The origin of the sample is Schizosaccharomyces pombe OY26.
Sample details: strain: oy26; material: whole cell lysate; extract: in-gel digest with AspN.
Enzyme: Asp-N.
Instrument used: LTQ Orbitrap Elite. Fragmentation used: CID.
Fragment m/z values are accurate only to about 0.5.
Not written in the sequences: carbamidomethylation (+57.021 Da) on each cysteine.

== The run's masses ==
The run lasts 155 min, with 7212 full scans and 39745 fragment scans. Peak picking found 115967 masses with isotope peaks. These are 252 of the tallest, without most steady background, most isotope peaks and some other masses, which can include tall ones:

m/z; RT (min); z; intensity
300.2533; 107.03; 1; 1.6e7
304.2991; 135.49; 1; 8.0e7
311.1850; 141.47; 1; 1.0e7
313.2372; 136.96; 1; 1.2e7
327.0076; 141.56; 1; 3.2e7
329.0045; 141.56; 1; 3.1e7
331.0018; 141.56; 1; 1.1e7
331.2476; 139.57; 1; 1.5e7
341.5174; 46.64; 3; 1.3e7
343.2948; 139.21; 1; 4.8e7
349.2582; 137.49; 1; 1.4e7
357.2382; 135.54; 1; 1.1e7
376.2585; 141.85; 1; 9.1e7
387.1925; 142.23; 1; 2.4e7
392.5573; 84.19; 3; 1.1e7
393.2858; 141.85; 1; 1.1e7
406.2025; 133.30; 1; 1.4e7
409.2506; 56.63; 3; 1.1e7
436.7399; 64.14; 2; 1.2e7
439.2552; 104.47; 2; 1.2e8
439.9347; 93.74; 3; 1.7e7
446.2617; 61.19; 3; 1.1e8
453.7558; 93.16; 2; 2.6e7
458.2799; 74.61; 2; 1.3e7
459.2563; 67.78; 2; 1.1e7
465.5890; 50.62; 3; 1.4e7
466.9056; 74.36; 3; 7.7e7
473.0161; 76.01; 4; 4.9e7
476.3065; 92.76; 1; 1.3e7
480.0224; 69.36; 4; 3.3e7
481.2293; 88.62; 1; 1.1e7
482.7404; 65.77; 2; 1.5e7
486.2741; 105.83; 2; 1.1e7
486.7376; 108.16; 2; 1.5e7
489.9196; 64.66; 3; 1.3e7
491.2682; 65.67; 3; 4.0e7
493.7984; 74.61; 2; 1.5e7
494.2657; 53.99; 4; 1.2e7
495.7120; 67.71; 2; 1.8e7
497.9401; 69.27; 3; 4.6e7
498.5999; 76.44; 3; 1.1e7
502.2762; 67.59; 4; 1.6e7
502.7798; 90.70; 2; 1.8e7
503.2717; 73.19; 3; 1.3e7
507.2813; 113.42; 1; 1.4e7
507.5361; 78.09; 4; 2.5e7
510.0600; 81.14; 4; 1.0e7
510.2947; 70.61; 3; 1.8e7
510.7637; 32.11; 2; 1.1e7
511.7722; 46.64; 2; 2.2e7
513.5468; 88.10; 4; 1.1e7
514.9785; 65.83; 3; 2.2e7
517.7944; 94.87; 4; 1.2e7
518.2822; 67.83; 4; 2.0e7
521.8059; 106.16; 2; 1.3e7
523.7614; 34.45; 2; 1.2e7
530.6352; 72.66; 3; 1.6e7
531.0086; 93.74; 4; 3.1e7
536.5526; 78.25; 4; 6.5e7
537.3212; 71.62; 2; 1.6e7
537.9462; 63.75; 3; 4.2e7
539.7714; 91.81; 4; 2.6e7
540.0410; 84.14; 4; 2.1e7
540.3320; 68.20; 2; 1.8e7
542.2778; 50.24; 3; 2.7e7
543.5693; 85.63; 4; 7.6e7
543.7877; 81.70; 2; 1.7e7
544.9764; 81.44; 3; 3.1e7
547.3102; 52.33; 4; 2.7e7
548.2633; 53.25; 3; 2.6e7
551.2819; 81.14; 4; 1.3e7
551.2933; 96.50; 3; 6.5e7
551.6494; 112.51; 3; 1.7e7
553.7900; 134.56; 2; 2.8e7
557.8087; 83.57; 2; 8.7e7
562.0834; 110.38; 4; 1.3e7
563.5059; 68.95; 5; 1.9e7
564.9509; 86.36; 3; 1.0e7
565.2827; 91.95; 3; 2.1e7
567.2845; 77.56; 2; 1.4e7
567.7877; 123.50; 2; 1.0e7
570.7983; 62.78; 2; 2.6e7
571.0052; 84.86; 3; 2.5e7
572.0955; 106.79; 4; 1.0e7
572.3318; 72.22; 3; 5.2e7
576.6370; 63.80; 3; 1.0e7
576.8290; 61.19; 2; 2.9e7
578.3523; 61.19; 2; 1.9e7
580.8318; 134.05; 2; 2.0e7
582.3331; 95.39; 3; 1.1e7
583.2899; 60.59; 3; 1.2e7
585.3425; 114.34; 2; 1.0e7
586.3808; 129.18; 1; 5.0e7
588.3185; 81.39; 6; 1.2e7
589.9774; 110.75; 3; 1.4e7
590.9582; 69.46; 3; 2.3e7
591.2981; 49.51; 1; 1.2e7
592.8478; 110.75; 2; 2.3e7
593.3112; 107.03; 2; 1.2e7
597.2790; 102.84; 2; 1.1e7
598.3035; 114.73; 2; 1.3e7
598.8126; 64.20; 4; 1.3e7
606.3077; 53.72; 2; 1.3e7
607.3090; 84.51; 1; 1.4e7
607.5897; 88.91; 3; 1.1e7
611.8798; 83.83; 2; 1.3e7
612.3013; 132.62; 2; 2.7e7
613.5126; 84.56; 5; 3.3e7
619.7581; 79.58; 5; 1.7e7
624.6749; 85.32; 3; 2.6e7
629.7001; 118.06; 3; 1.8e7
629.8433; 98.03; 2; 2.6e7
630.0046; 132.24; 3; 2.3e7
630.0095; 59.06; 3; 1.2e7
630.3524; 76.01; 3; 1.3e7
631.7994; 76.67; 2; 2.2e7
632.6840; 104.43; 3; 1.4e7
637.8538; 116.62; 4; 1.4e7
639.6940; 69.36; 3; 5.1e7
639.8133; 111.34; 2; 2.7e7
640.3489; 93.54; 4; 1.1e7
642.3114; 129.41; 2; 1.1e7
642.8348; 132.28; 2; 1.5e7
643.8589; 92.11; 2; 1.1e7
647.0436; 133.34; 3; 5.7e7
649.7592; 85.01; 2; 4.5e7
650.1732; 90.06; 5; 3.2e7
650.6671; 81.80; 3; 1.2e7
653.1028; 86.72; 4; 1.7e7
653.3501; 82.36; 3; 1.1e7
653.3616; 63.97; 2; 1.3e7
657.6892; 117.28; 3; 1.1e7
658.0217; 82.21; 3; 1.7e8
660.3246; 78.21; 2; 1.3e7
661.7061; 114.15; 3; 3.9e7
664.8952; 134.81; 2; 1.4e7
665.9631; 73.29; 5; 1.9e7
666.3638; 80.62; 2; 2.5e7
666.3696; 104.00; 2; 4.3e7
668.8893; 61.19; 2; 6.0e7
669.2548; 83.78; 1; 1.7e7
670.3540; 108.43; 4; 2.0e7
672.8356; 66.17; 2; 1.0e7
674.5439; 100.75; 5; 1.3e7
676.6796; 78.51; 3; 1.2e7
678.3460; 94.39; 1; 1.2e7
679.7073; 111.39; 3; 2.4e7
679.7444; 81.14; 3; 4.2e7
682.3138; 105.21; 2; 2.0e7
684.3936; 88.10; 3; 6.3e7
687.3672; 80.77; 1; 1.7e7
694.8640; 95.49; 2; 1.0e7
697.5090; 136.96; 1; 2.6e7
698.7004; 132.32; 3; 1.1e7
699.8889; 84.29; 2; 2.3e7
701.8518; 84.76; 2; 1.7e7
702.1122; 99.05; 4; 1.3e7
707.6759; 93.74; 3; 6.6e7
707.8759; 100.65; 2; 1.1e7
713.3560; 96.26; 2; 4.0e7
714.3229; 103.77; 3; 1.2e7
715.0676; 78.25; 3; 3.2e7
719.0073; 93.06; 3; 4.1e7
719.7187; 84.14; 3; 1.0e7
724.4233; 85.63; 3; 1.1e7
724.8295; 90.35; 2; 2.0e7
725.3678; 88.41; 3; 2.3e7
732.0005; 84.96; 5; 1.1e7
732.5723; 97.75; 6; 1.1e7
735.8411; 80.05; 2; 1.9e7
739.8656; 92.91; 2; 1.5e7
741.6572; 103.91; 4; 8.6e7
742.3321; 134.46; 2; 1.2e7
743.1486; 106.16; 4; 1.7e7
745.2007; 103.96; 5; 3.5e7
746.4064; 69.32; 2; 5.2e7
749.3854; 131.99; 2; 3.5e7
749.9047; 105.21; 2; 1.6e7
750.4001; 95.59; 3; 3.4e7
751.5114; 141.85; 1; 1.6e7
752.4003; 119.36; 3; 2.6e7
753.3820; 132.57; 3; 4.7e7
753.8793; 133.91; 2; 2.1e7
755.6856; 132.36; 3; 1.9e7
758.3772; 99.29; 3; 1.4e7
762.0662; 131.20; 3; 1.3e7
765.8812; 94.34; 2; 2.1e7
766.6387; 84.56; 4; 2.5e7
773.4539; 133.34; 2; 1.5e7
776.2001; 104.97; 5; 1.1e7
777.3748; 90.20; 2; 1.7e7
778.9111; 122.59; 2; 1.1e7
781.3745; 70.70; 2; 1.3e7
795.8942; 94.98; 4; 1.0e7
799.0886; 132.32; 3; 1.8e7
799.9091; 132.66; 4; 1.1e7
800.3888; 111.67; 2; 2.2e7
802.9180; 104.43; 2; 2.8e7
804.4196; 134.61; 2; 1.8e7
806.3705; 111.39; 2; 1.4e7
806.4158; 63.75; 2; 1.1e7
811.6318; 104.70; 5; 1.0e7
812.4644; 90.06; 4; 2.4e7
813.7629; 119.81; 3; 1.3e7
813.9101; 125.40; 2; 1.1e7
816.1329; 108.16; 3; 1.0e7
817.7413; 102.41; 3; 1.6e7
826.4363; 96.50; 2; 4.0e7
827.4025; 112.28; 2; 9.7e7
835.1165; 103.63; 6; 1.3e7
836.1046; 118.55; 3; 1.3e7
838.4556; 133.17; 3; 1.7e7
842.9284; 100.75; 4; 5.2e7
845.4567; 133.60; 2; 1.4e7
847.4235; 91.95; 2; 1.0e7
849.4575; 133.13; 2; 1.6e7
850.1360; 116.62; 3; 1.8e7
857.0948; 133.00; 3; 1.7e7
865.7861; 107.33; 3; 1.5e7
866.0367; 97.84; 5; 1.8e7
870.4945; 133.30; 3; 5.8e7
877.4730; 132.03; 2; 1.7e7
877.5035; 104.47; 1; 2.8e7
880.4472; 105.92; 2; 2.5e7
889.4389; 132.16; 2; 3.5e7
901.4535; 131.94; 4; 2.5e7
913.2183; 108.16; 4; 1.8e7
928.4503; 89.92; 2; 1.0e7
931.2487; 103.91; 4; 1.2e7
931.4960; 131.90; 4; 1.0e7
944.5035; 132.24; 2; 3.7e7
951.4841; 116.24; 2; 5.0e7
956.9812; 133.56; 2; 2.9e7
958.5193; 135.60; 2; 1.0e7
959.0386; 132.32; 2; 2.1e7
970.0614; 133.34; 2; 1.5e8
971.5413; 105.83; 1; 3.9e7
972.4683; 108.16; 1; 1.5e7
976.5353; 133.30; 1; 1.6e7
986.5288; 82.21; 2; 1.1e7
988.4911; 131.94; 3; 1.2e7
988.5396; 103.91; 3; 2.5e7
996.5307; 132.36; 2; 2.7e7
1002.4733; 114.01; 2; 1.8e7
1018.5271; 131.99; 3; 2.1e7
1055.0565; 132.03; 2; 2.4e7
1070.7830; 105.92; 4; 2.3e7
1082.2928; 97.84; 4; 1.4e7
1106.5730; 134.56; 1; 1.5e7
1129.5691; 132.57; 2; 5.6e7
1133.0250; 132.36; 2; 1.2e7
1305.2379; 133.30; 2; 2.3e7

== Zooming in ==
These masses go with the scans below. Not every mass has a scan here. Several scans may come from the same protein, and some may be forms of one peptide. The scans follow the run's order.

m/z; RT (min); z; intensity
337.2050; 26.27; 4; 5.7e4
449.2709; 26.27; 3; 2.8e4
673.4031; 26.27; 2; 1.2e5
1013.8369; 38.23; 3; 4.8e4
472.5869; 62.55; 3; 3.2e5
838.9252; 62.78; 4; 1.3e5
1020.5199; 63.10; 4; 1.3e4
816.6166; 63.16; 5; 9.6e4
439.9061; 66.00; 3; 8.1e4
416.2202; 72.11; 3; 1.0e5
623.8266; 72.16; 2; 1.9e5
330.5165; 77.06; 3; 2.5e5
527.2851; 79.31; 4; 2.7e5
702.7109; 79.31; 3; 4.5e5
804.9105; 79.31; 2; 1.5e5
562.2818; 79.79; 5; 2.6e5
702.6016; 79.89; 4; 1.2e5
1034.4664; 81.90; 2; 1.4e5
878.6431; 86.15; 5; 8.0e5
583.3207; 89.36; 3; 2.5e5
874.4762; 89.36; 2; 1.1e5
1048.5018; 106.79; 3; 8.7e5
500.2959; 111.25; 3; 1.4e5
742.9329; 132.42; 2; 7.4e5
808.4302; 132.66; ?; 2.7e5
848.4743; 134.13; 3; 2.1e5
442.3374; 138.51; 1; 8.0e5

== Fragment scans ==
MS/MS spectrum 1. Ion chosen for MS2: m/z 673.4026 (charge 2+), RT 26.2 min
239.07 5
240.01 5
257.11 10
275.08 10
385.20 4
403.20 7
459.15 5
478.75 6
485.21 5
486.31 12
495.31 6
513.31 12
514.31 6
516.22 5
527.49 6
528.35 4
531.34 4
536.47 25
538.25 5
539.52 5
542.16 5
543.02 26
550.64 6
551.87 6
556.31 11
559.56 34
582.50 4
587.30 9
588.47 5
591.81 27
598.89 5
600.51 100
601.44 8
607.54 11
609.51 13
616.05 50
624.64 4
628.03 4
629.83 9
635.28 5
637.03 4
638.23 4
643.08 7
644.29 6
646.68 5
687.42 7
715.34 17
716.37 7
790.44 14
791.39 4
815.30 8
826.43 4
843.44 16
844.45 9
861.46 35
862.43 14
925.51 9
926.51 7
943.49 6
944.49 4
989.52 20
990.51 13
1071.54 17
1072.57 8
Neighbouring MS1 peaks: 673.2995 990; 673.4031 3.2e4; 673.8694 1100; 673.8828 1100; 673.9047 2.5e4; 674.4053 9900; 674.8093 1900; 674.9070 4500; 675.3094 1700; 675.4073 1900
Proposed peptide: DLKKAMKQKKQ
Certainty: 99%
Runners-up: none
Fragment ions:
y2-H2O 257.11
y2 275.08
y3-H2O 385.20
y3 403.20
b4 485.21
y8^2+ 495.31
y4-H2O 513.31
y4 531.34
b9^2+ 536.47
b5-H2O 538.25
b5 556.31
y9^2+ 559.56
b10^2+ 600.51
y10^2+ 616.05
b6 687.42
y6 790.44
y6 isotope 791.39
b7 815.30
y7-H2O 843.44
y7 861.46
y7 isotope 862.43
b8-H2O 925.51
b8 943.49
b8 isotope 944.49
y8 989.52
y8 isotope 990.51
b9 1071.54
b9 isotope 1072.57

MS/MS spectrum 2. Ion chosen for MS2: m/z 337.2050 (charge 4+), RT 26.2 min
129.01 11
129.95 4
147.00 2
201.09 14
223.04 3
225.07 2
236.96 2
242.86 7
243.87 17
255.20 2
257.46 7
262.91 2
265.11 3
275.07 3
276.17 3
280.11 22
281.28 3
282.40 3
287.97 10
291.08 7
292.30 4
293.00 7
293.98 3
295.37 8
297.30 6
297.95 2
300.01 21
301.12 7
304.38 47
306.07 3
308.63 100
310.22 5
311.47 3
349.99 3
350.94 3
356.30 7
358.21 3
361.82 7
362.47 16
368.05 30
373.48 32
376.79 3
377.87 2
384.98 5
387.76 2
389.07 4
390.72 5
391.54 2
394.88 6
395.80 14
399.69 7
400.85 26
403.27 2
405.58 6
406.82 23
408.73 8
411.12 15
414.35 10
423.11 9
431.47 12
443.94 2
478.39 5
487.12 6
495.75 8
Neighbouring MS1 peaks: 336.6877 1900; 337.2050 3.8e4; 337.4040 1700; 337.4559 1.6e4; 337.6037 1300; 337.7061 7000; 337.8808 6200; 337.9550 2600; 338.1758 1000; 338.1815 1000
The same neutral mass as scan 1, at another charge and at about the same time. Shared peaks include scan 1's y2, y3 and y8^2+.
Proposed peptide: DLKKAMKQKKQ
Certainty: 99%
Runners-up: none
Fragment ions:
y1 147.00
a2 201.09
y2 275.07
y7^3+ 287.97
y9^3+ 373.48
y6^2+ 395.80
b10^3+ 400.85
y3 403.27
b7^2+ 408.73
y10^3+ 411.12
y7^2+ 431.47
y8^2+ 495.75

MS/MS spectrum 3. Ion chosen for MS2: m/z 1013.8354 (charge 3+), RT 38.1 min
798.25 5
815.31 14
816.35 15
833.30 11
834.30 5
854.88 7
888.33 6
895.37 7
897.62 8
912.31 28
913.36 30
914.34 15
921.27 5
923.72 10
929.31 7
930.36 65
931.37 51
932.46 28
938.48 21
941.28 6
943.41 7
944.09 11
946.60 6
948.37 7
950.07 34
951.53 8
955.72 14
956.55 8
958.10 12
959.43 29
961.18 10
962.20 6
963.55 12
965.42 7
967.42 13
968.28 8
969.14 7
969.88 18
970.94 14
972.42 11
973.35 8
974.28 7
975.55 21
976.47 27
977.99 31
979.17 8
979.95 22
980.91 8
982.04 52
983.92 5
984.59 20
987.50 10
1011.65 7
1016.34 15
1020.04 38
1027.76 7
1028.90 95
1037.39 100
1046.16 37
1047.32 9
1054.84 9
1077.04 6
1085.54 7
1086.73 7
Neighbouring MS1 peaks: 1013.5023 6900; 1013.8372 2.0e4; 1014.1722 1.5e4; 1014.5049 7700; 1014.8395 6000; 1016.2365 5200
Proposed peptide: unknown

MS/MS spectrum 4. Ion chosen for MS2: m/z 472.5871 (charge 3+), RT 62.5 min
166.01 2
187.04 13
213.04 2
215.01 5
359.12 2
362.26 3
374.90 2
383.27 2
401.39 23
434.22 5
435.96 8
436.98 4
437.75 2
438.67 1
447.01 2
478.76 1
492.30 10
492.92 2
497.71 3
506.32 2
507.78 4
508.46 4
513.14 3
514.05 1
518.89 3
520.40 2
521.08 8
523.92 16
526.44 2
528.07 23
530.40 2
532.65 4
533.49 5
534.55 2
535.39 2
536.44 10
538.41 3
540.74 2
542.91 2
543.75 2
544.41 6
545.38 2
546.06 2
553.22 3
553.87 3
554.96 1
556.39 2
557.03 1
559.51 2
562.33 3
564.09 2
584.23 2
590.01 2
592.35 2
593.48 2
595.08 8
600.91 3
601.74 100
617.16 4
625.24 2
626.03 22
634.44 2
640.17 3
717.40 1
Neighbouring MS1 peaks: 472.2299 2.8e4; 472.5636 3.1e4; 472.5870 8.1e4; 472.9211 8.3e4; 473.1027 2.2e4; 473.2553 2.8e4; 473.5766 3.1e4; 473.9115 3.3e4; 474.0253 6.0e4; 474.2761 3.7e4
Proposed peptide: DVFALCKKAGIGH
Certainty: 99%
Runners-up: none
Fragment ions:
a2 187.04
b2 215.01
b3 362.26
y4 383.27
y11^3+ 401.39
y8^2+ 435.96
y9^2+ 492.30
y10^2+ 528.07
y11^2+ 601.74

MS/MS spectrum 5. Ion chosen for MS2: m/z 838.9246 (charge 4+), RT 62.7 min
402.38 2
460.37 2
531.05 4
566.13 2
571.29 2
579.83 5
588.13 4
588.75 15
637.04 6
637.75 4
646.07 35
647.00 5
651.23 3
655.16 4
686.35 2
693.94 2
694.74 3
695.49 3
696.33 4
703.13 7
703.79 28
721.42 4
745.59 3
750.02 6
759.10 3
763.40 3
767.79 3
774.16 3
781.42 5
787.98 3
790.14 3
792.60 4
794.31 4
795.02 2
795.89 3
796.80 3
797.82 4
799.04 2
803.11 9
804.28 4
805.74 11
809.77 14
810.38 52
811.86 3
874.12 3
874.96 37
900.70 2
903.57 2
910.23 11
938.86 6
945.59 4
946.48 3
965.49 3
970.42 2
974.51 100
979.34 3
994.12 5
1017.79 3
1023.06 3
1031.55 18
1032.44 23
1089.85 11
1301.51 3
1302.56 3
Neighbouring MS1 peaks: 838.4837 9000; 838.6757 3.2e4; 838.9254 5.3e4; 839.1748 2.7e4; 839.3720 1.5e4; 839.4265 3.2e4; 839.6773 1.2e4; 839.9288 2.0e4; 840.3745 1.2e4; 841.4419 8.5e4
Proposed peptide: not identified

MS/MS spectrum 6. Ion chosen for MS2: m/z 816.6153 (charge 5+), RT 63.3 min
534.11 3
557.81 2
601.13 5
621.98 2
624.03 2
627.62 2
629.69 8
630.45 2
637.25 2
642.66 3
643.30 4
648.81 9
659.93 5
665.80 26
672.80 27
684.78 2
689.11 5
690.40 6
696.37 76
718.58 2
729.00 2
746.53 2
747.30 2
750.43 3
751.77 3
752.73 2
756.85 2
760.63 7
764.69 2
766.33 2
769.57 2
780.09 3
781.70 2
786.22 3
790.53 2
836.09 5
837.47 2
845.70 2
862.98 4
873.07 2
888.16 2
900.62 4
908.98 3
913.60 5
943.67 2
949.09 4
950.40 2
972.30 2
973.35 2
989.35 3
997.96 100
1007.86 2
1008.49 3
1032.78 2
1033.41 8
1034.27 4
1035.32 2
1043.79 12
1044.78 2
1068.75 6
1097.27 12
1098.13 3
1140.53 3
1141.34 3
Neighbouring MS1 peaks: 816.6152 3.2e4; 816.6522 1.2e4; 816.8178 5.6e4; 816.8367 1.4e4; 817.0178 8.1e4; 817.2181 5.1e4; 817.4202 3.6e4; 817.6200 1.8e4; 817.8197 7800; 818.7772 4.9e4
Proposed peptide: DKKNAKKAGTTNASIAAESGAAPATESQTAESFKKLNLDD
Certainty: 90%
Runners-up: none
Fragment ions:
b20^3+ 648.81
b21^3+ 672.80
b22^3+ 696.37
y18^2+ 997.96
b22^2+ 1043.79
y21^2+ 1097.27
y22^2+ 1140.53

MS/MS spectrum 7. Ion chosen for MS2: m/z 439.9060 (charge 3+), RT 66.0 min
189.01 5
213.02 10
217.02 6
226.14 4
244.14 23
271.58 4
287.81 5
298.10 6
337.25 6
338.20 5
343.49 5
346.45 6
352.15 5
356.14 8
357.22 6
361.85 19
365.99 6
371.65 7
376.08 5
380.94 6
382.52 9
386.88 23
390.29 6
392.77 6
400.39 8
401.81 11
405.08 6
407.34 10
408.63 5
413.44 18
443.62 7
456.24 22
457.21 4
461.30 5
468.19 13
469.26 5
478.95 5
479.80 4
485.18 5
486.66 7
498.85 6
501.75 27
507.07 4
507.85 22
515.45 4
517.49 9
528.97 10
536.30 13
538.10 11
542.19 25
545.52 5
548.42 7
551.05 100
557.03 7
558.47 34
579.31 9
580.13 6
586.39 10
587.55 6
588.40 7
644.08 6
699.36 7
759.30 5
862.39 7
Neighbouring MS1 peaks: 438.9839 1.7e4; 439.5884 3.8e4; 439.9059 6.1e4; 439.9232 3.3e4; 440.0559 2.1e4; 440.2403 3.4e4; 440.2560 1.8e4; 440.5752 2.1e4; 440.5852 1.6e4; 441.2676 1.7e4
Proposed peptide: DSILKAAYPDPK
Certainty: 98%
Runners-up: none
Fragment ions:
y2 244.14
b3-H2O 298.10
y11^3+ 401.81
y4 456.24
y4 isotope 457.21
y9^2+ 501.75
b10-H2O^2+ 528.97
b10^2+ 538.10
y10^2+ 558.47
b11^2+ 586.39
b7 699.36
b8 862.39

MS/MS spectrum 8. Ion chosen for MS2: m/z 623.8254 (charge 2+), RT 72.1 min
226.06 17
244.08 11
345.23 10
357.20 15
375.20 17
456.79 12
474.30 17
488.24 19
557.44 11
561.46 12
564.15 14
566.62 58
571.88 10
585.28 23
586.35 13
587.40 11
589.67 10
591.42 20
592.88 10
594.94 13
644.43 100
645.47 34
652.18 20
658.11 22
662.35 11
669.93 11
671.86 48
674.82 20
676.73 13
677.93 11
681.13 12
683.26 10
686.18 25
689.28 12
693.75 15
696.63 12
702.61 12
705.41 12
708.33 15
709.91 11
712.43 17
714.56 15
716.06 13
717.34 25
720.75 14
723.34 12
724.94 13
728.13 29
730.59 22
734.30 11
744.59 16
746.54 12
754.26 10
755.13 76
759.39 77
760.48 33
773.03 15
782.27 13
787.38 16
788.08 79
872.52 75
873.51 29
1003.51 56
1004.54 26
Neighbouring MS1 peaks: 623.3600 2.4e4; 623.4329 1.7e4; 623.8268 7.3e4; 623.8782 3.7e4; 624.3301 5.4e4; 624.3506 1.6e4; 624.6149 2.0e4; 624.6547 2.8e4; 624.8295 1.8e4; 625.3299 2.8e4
Proposed peptide: DKMLDGLEAVR
Certainty: 99%
Runners-up: none
Fragment ions:
b2-H2O 226.06
b2 244.08
y3 345.23
b3-H2O 357.20
b3 375.20
y4 474.30
b4 488.24
y10^2+ 566.62
b5-H2O 585.28
y5 587.40
y6 644.43
y6 isotope 645.47
y7 759.39
y7 isotope 760.48
y8 872.52
y8 isotope 873.51
y9 1003.51
y9 isotope 1004.54

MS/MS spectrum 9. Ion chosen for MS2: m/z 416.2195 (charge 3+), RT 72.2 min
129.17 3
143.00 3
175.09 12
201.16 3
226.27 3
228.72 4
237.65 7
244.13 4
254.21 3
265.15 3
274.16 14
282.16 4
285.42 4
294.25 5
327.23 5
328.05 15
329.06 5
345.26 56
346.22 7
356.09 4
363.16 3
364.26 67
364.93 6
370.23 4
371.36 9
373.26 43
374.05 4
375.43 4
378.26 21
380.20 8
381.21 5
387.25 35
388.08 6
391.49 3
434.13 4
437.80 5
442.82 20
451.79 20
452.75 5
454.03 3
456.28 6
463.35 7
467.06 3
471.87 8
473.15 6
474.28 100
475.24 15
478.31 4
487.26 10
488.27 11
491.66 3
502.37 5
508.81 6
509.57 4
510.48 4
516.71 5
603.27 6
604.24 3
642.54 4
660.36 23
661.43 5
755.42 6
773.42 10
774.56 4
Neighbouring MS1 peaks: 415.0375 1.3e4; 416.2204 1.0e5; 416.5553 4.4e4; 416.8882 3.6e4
The same neutral mass as scan 8, in a different charge state and at about the same time. The peaks in common include that scan's b2, b4, y3 and y4.
Proposed peptide: DKMLDGLEAVR
Certainty: 99%
Runners-up: none
Fragment ions:
y1 175.09
b2 244.13
y2 274.16
y3-H2O 327.23
y3 345.26
y7-H2O^2+ 371.36
b7-H2O^2+ or y10^3+ 378.26
y7^2+ 380.20
b7^2+ 387.25
b8-H2O^2+ 442.82
b8^2+ 451.79
y4-H2O 456.28
y4 474.28
y4 isotope 475.24
b9^2+ 487.26
b4 488.27
y9^2+ 502.37
b5 603.27
b6 660.36
b6 isotope 661.43
b7-H2O 755.42
b7 773.42
b7 isotope 774.56

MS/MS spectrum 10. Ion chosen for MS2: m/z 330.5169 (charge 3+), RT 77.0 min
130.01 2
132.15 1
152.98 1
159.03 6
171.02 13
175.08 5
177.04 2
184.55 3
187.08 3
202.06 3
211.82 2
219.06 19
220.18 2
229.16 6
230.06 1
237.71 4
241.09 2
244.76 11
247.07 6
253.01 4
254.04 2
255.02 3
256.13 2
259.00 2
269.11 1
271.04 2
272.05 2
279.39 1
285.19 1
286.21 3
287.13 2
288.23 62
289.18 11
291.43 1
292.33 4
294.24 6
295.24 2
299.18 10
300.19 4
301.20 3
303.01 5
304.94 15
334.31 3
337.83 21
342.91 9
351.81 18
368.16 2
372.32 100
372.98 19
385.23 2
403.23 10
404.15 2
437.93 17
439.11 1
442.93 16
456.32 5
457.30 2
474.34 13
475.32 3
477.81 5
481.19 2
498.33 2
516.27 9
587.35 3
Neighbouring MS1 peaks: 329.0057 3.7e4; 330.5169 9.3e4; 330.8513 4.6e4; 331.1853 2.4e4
Proposed peptide: DMRLWLR
Certainty: 99%
Runners-up: none
Fragment ions:
imm. W 159.03
y1 175.08
a2 219.06
b2 247.07
y2 288.23
y4^2+ 294.24
b5-H2O^2+ 342.91
b5^2+ 351.81
y5^2+ 372.32
b3-H2O 385.23
b3 403.23
b3 isotope 404.15
y6^2+ 437.93
y3-H2O 456.32
y3-H2O isotope 457.30
y3 474.34
y3 isotope 475.32
b4 516.27
y4 587.35

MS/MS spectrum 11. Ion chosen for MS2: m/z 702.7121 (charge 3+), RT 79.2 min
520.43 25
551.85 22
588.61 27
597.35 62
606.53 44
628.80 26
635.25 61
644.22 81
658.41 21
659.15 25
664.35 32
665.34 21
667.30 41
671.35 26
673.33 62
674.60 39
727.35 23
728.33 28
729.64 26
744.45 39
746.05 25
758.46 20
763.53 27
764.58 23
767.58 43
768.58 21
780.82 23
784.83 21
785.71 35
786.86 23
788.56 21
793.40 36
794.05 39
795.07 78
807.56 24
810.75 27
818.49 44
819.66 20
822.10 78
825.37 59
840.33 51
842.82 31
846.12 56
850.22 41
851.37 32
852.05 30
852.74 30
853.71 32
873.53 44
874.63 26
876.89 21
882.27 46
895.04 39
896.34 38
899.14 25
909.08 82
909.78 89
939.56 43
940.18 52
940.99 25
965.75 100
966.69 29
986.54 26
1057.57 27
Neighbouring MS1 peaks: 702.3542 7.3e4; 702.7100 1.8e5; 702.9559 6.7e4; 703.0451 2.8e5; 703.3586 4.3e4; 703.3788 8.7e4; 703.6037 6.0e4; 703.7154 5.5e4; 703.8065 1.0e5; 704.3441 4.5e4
Proposed peptide: DIDGSKAYAKALEQRGIISA
Certainty: 99%
Runners-up: none
Fragment ions:
y17^3+ 588.61
y12^2+ 628.80
y7 744.45
b14^2+ or y14^2+ 746.05
b16^2+ 852.74
y16^2+ 853.71
y8 873.53
y8 isotope 874.63
y17^2+ 882.27
b17^2+ 909.08
y18^2+ 939.56
b18^2+ 965.75
y9 986.54
y10 1057.57

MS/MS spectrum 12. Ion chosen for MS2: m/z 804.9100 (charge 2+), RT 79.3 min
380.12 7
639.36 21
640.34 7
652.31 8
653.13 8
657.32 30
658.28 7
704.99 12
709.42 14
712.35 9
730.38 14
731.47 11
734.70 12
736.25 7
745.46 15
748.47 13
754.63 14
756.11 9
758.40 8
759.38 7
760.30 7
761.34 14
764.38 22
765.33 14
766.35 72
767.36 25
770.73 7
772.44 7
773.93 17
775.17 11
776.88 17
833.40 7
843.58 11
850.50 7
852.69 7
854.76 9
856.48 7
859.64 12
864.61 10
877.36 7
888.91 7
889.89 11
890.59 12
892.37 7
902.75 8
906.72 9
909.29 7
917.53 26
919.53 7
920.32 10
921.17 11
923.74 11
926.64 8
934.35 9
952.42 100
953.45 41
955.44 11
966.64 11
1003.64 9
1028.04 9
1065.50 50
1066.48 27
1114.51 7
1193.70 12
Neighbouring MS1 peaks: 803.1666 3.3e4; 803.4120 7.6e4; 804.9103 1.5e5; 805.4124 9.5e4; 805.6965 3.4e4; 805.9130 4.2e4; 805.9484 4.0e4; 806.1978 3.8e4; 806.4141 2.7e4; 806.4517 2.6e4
Proposed peptide: (+42.01)-ASSQKLWGGRFTGAT
Certainty: 99%
Runners-up: none
Fragment ions:
b6-H2O 639.36
y6 652.31
b6 657.32
b6 isotope 658.28
y13^2+ 704.99
y7 709.42
b14^2+ 745.46
y14^2+ 748.47
y8 766.35
y8 isotope 767.36
y9 952.42
y9 isotope 953.45
y10 1065.50
y10 isotope 1066.48
y11 1193.70

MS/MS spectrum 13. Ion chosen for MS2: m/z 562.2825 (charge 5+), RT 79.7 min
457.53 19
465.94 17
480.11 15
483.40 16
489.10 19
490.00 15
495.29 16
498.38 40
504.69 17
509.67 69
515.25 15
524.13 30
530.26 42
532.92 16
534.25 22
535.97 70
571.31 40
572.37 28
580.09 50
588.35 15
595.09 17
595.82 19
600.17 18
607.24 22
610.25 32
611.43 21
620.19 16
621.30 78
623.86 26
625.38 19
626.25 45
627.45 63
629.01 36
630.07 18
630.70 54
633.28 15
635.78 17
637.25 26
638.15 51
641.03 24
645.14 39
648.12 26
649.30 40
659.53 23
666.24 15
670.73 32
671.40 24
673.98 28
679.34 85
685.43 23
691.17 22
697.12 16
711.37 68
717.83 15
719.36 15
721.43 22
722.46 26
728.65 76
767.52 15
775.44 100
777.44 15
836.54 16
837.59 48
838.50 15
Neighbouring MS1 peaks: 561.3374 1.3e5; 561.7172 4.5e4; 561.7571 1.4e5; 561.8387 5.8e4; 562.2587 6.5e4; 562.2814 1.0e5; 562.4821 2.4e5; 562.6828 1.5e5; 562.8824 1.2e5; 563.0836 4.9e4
Proposed peptide: DRPEQFGGRMVFKTYEEVEKAYK
Certainty: 99%
Runners-up: none
Fragment ions:
b4 or y8^2+ 498.38
b5 626.25
y5 638.15
y17^3+ 679.34

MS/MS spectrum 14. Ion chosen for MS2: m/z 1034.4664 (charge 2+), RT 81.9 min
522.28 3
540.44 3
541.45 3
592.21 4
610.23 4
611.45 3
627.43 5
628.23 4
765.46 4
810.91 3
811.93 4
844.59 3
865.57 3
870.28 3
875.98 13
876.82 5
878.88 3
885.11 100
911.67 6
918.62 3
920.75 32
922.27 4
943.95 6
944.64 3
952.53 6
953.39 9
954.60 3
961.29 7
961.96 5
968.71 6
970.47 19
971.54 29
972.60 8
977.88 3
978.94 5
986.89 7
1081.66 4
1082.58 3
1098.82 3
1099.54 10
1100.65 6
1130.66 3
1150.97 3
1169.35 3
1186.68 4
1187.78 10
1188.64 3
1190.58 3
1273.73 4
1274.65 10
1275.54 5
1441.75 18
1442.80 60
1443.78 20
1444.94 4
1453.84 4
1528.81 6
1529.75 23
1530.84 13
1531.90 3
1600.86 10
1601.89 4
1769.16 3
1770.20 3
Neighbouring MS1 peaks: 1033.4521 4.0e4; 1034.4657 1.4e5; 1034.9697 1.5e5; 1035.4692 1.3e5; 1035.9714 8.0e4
Proposed peptide: DNAPAASPASSEPRTFSSFE
Certainty: 90%
Runners-up: none
Fragment ions:
b6-H2O 522.28
b6 540.44
b7-NH3 610.23
b7 627.43
y8-NH3 953.39
y8 970.47
y9 1099.54
y9 isotope 1100.65
y10 1186.68
y11 1273.73
y13 1441.75
y14 1528.81

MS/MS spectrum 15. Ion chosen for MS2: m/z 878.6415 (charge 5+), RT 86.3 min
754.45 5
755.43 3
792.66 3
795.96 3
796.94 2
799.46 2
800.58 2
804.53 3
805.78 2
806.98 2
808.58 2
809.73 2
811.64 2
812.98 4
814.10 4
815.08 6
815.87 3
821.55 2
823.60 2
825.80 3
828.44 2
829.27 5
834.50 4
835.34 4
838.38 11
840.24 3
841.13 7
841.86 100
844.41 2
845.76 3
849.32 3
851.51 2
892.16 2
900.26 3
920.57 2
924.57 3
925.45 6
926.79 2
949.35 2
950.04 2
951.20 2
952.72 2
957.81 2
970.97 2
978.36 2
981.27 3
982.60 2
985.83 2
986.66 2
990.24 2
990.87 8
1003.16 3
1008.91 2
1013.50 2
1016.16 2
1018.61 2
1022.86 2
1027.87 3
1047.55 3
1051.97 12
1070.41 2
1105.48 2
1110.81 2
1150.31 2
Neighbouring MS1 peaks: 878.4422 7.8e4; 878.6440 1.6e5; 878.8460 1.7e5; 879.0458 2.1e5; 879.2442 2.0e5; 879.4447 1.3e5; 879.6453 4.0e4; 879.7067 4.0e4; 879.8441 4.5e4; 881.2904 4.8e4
Proposed peptide: no peptide assigned

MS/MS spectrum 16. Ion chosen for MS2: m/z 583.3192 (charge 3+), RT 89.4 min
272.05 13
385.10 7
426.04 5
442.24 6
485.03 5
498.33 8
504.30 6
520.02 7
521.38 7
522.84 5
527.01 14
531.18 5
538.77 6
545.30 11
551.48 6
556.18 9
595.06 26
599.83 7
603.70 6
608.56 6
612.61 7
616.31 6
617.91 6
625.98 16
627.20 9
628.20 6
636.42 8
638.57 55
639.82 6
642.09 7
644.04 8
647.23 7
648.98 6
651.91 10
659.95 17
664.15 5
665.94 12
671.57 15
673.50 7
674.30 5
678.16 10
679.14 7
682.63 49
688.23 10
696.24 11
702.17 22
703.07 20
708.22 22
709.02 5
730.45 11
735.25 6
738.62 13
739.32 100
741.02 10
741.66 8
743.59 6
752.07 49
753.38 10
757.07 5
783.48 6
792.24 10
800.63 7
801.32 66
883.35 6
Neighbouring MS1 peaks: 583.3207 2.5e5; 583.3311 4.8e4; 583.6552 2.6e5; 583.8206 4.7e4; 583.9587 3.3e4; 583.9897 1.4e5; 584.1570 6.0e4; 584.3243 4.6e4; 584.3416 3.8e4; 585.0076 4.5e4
Proposed peptide: DGVILEKQITKEFVE
Certainty: 99%
Runners-up: none
Fragment ions:
b3 272.05
b4 385.10
b8^2+ 442.24
b5 498.33
y14^3+ 545.30
y10^2+ 625.98
b12^2+ 678.16
y11^2+ 682.63
y12^2+ 739.32
b14^2+ 801.32
b8 883.35

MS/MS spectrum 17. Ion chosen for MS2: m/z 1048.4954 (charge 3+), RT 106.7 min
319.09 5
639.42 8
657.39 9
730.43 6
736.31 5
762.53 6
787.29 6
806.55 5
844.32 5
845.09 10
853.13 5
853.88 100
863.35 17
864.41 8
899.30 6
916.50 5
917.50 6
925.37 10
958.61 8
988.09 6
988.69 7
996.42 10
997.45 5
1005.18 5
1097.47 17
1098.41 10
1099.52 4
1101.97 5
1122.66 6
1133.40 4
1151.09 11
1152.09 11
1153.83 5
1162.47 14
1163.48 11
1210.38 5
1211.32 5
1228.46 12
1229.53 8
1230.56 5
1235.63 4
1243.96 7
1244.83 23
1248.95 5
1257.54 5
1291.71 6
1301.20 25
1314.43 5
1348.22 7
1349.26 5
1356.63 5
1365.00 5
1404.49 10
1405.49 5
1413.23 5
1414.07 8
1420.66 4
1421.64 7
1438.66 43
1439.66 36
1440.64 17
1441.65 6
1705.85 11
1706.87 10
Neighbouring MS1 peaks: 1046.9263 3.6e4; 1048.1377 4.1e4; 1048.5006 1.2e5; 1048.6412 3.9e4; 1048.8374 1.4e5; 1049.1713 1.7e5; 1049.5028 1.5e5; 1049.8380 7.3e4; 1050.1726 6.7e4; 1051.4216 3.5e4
Proposed peptide: (+42.01)-ASSQKLWGGRFTGATDPLMTAYNESIHY
Certainty: 90%
Runners-up: none
Fragment ions:
y2 319.09
b6 657.39
b14-H2O^2+ 736.31
b16^2+ 853.88
y15^2+ 863.35
y7 925.37
b18^2+ 958.61
y8 996.42
y8 isotope 997.45
y9 1097.47
y9 isotope 1098.41
y20^2+ 1122.66
y21^2+ 1151.09
y10 1228.46
y10 isotope 1229.53
y22^2+ 1243.96
y23-H2O^2+ 1291.71
b25^2+ 1356.63
b26-H2O^2+ or b26-NH3^2+ 1404.49
b26^2+ 1413.23
y12-H2O 1420.66
y12-NH3 1421.64
y12 1438.66
y12 isotope 1439.66
b16 1705.85
b16 isotope 1706.87

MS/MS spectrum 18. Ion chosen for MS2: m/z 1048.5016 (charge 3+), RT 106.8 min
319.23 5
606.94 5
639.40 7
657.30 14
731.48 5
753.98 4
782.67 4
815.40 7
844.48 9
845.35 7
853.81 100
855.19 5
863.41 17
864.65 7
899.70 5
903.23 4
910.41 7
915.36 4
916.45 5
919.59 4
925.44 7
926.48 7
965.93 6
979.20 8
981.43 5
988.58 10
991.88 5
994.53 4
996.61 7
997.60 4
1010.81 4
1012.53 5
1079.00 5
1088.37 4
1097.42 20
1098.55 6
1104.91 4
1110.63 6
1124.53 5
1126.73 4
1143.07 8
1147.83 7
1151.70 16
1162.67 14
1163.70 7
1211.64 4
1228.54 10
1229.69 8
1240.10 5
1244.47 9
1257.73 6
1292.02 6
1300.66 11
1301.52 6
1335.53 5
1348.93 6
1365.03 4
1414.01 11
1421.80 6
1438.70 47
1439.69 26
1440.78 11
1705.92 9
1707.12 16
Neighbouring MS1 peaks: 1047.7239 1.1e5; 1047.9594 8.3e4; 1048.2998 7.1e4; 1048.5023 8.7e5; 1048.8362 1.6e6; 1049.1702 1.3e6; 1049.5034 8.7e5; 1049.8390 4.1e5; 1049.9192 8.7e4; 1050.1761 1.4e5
Same precursor as scan 17 and at about the same time. The peaks in common include that scan's b16^2+, y2, y7, y8, y9, y10, y12 and y15^2+.
Proposed peptide: (+42.01)-ASSQKLWGGRFTGATDPLMTAYNESIHY
Certainty: 90%
Runners-up: none
Fragment ions:
y2 319.23
b6 657.30
b16-H2O^2+ 844.48
b16^2+ 853.81
y15^2+ 863.41
y7 925.44
b27^3+ 988.58
y8 996.61
y8 isotope 997.60
y9 1097.42
y9 isotope 1098.55
y10 1228.54
y10 isotope 1229.69
y22^2+ 1244.47
y23^2+ 1300.66
y24^2+ 1365.03
y12 1438.70
y12 isotope 1439.69
b16 1705.92

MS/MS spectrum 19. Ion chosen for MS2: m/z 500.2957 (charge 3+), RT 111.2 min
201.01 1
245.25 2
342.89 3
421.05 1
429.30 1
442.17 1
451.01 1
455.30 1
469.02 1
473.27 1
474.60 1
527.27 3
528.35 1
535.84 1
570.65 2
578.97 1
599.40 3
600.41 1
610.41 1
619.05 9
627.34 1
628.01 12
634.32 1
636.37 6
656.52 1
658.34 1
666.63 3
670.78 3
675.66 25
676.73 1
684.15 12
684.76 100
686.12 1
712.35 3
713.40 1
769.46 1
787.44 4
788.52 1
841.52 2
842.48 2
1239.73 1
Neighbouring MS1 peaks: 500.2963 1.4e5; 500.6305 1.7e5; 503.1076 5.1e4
Proposed peptide: DLKELLEKTPSLI
Certainty: 99%
Runners-up: none
Fragment ions:
b5 599.40
b5 isotope 600.41
b11-H2O^2+ 619.05
b11^2+ 628.01
y11^2+ 636.37
b12-H2O^2+ 675.66
b12^2+ 684.76
b6 712.35
b6 isotope 713.40
y7 787.44
y7 isotope 788.52
b7 841.52

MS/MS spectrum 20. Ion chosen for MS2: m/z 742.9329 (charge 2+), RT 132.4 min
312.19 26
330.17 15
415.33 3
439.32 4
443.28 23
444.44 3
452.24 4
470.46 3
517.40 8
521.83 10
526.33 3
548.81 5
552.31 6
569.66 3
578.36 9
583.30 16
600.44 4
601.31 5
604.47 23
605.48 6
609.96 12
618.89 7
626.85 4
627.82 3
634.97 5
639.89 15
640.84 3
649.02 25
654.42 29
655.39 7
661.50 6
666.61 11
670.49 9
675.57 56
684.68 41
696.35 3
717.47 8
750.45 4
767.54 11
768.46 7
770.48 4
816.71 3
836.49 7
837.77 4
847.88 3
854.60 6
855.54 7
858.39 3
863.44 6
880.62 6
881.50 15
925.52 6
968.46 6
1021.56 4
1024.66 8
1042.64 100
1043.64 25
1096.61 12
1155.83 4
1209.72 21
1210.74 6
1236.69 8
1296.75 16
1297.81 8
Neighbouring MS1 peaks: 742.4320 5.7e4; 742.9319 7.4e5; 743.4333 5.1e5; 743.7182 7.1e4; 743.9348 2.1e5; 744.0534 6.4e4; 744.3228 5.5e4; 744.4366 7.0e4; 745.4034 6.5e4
Proposed peptide: DTLLPDLISKLSAV
Certainty: 99%
Runners-up: none
Fragment ions:
b3-H2O 312.19
b3 330.17
a4 415.33
b4 443.28
b4 isotope 444.44
y5 517.40
y10^2+ 521.83
y11^2+ 578.36
y6 604.47
y6 isotope 605.48
y12^2+ 634.97
b12^2+ 649.02
b6 655.39
b13-H2O^2+ 675.57
b13^2+ 684.68
y7 717.47
b7-H2O 750.45
b7 768.46
b8-H2O 863.44
b8 881.50
b9 968.46
y10-H2O 1024.66
y10 1042.64
y10 isotope 1043.64
b10 1096.61
y11 1155.83
b11 1209.72
b11 isotope 1210.74
b12 1296.75
b12 isotope 1297.81

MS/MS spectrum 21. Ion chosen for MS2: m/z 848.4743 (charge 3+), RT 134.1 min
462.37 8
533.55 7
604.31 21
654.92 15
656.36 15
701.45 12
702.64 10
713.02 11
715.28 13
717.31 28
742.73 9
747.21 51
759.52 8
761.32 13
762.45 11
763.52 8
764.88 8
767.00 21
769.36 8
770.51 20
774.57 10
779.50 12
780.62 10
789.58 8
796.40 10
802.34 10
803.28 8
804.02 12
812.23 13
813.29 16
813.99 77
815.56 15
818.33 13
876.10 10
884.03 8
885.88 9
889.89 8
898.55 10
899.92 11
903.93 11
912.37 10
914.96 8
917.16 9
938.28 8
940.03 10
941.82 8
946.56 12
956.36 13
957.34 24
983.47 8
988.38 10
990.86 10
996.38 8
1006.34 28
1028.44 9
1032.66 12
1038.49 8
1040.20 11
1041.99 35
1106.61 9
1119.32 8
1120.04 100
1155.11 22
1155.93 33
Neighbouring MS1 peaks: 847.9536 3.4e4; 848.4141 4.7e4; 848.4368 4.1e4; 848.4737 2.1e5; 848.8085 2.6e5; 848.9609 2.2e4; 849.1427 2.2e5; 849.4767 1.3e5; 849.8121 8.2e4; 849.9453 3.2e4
Proposed peptide: DELDIIQKSLVGLLQVFVARAES
Certainty: 90%
Runners-up: none
Fragment ions:
y4 462.37
y5 533.55
b20^3+ 747.21
y7 779.50
b18^2+ 1006.34
b19^2+ 1041.99
b20^2+ or y10 1120.04

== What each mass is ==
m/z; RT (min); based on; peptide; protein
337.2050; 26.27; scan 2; DLKKAMKQKKQ; tys1
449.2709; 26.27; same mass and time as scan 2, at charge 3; DLKKAMKQKKQ; tys1
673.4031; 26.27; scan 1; DLKKAMKQKKQ; tys1
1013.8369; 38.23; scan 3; unknown; -
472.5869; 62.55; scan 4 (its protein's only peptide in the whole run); DVFALCKKAGIGH; mas2 (rests on one peptide)
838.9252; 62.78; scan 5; unknown; -
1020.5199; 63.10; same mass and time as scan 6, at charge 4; DKKNAKKAGTTNASIAAESGAAPATESQTAESFKKLNLDD; tys1
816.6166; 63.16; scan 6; DKKNAKKAGTTNASIAAESGAAPATESQTAESFKKLNLDD; tys1
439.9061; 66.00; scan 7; DSILKAAYPDPK; tys1
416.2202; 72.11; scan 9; DKMLDGLEAVR; argx
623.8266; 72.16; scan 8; DKMLDGLEAVR; argx
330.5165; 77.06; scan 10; DMRLWLR; argx
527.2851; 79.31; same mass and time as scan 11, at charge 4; DIDGSKAYAKALEQRGIISA; argx
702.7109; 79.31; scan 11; DIDGSKAYAKALEQRGIISA; argx
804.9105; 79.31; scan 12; (+42.01)-ASSQKLWGGRFTGAT; argx
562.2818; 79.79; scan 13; DRPEQFGGRMVFKTYEEVEKAYK; tys1
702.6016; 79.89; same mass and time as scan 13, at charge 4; DRPEQFGGRMVFKTYEEVEKAYK; tys1
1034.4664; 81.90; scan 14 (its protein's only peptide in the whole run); DNAPAASPASSEPRTFSSFE; pub1 (rests on one peptide)
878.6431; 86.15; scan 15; unknown; -
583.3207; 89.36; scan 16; DGVILEKQITKEFVE; ppt1
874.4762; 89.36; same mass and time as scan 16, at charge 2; DGVILEKQITKEFVE; ppt1
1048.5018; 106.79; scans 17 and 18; (+42.01)-ASSQKLWGGRFTGATDPLMTAYNESIHY; argx
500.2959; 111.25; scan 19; DLKELLEKTPSLI; ppt1
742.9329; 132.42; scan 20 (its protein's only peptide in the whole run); DTLLPDLISKLSAV; kap109 (rests on one peptide)
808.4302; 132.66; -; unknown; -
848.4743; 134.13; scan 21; DELDIIQKSLVGLLQVFVARAES; argx
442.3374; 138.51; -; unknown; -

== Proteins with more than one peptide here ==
- Scans 1, 2, 6, 7 and 13: 4 peptides of Tyrosine--tRNA ligase, cytoplasmic (tys1, O14055). These scans cover residues 282-304 and 339-401 of its 401 residues.
- Scans 8, 9, 10, 11, 12, 17, 18 and 21: 6 peptides of Probable argininosuccinate lyase (argx, P50514). These scans cover residues 2-29, 37-56, 60-70 and 120-149 of its 460 residues.
- Scans 16 and 19: 2 peptides of Serine/threonine-protein phosphatase T (ppt1, O43049). These scans cover residues 153-167 and 190-202 of its 473 residues.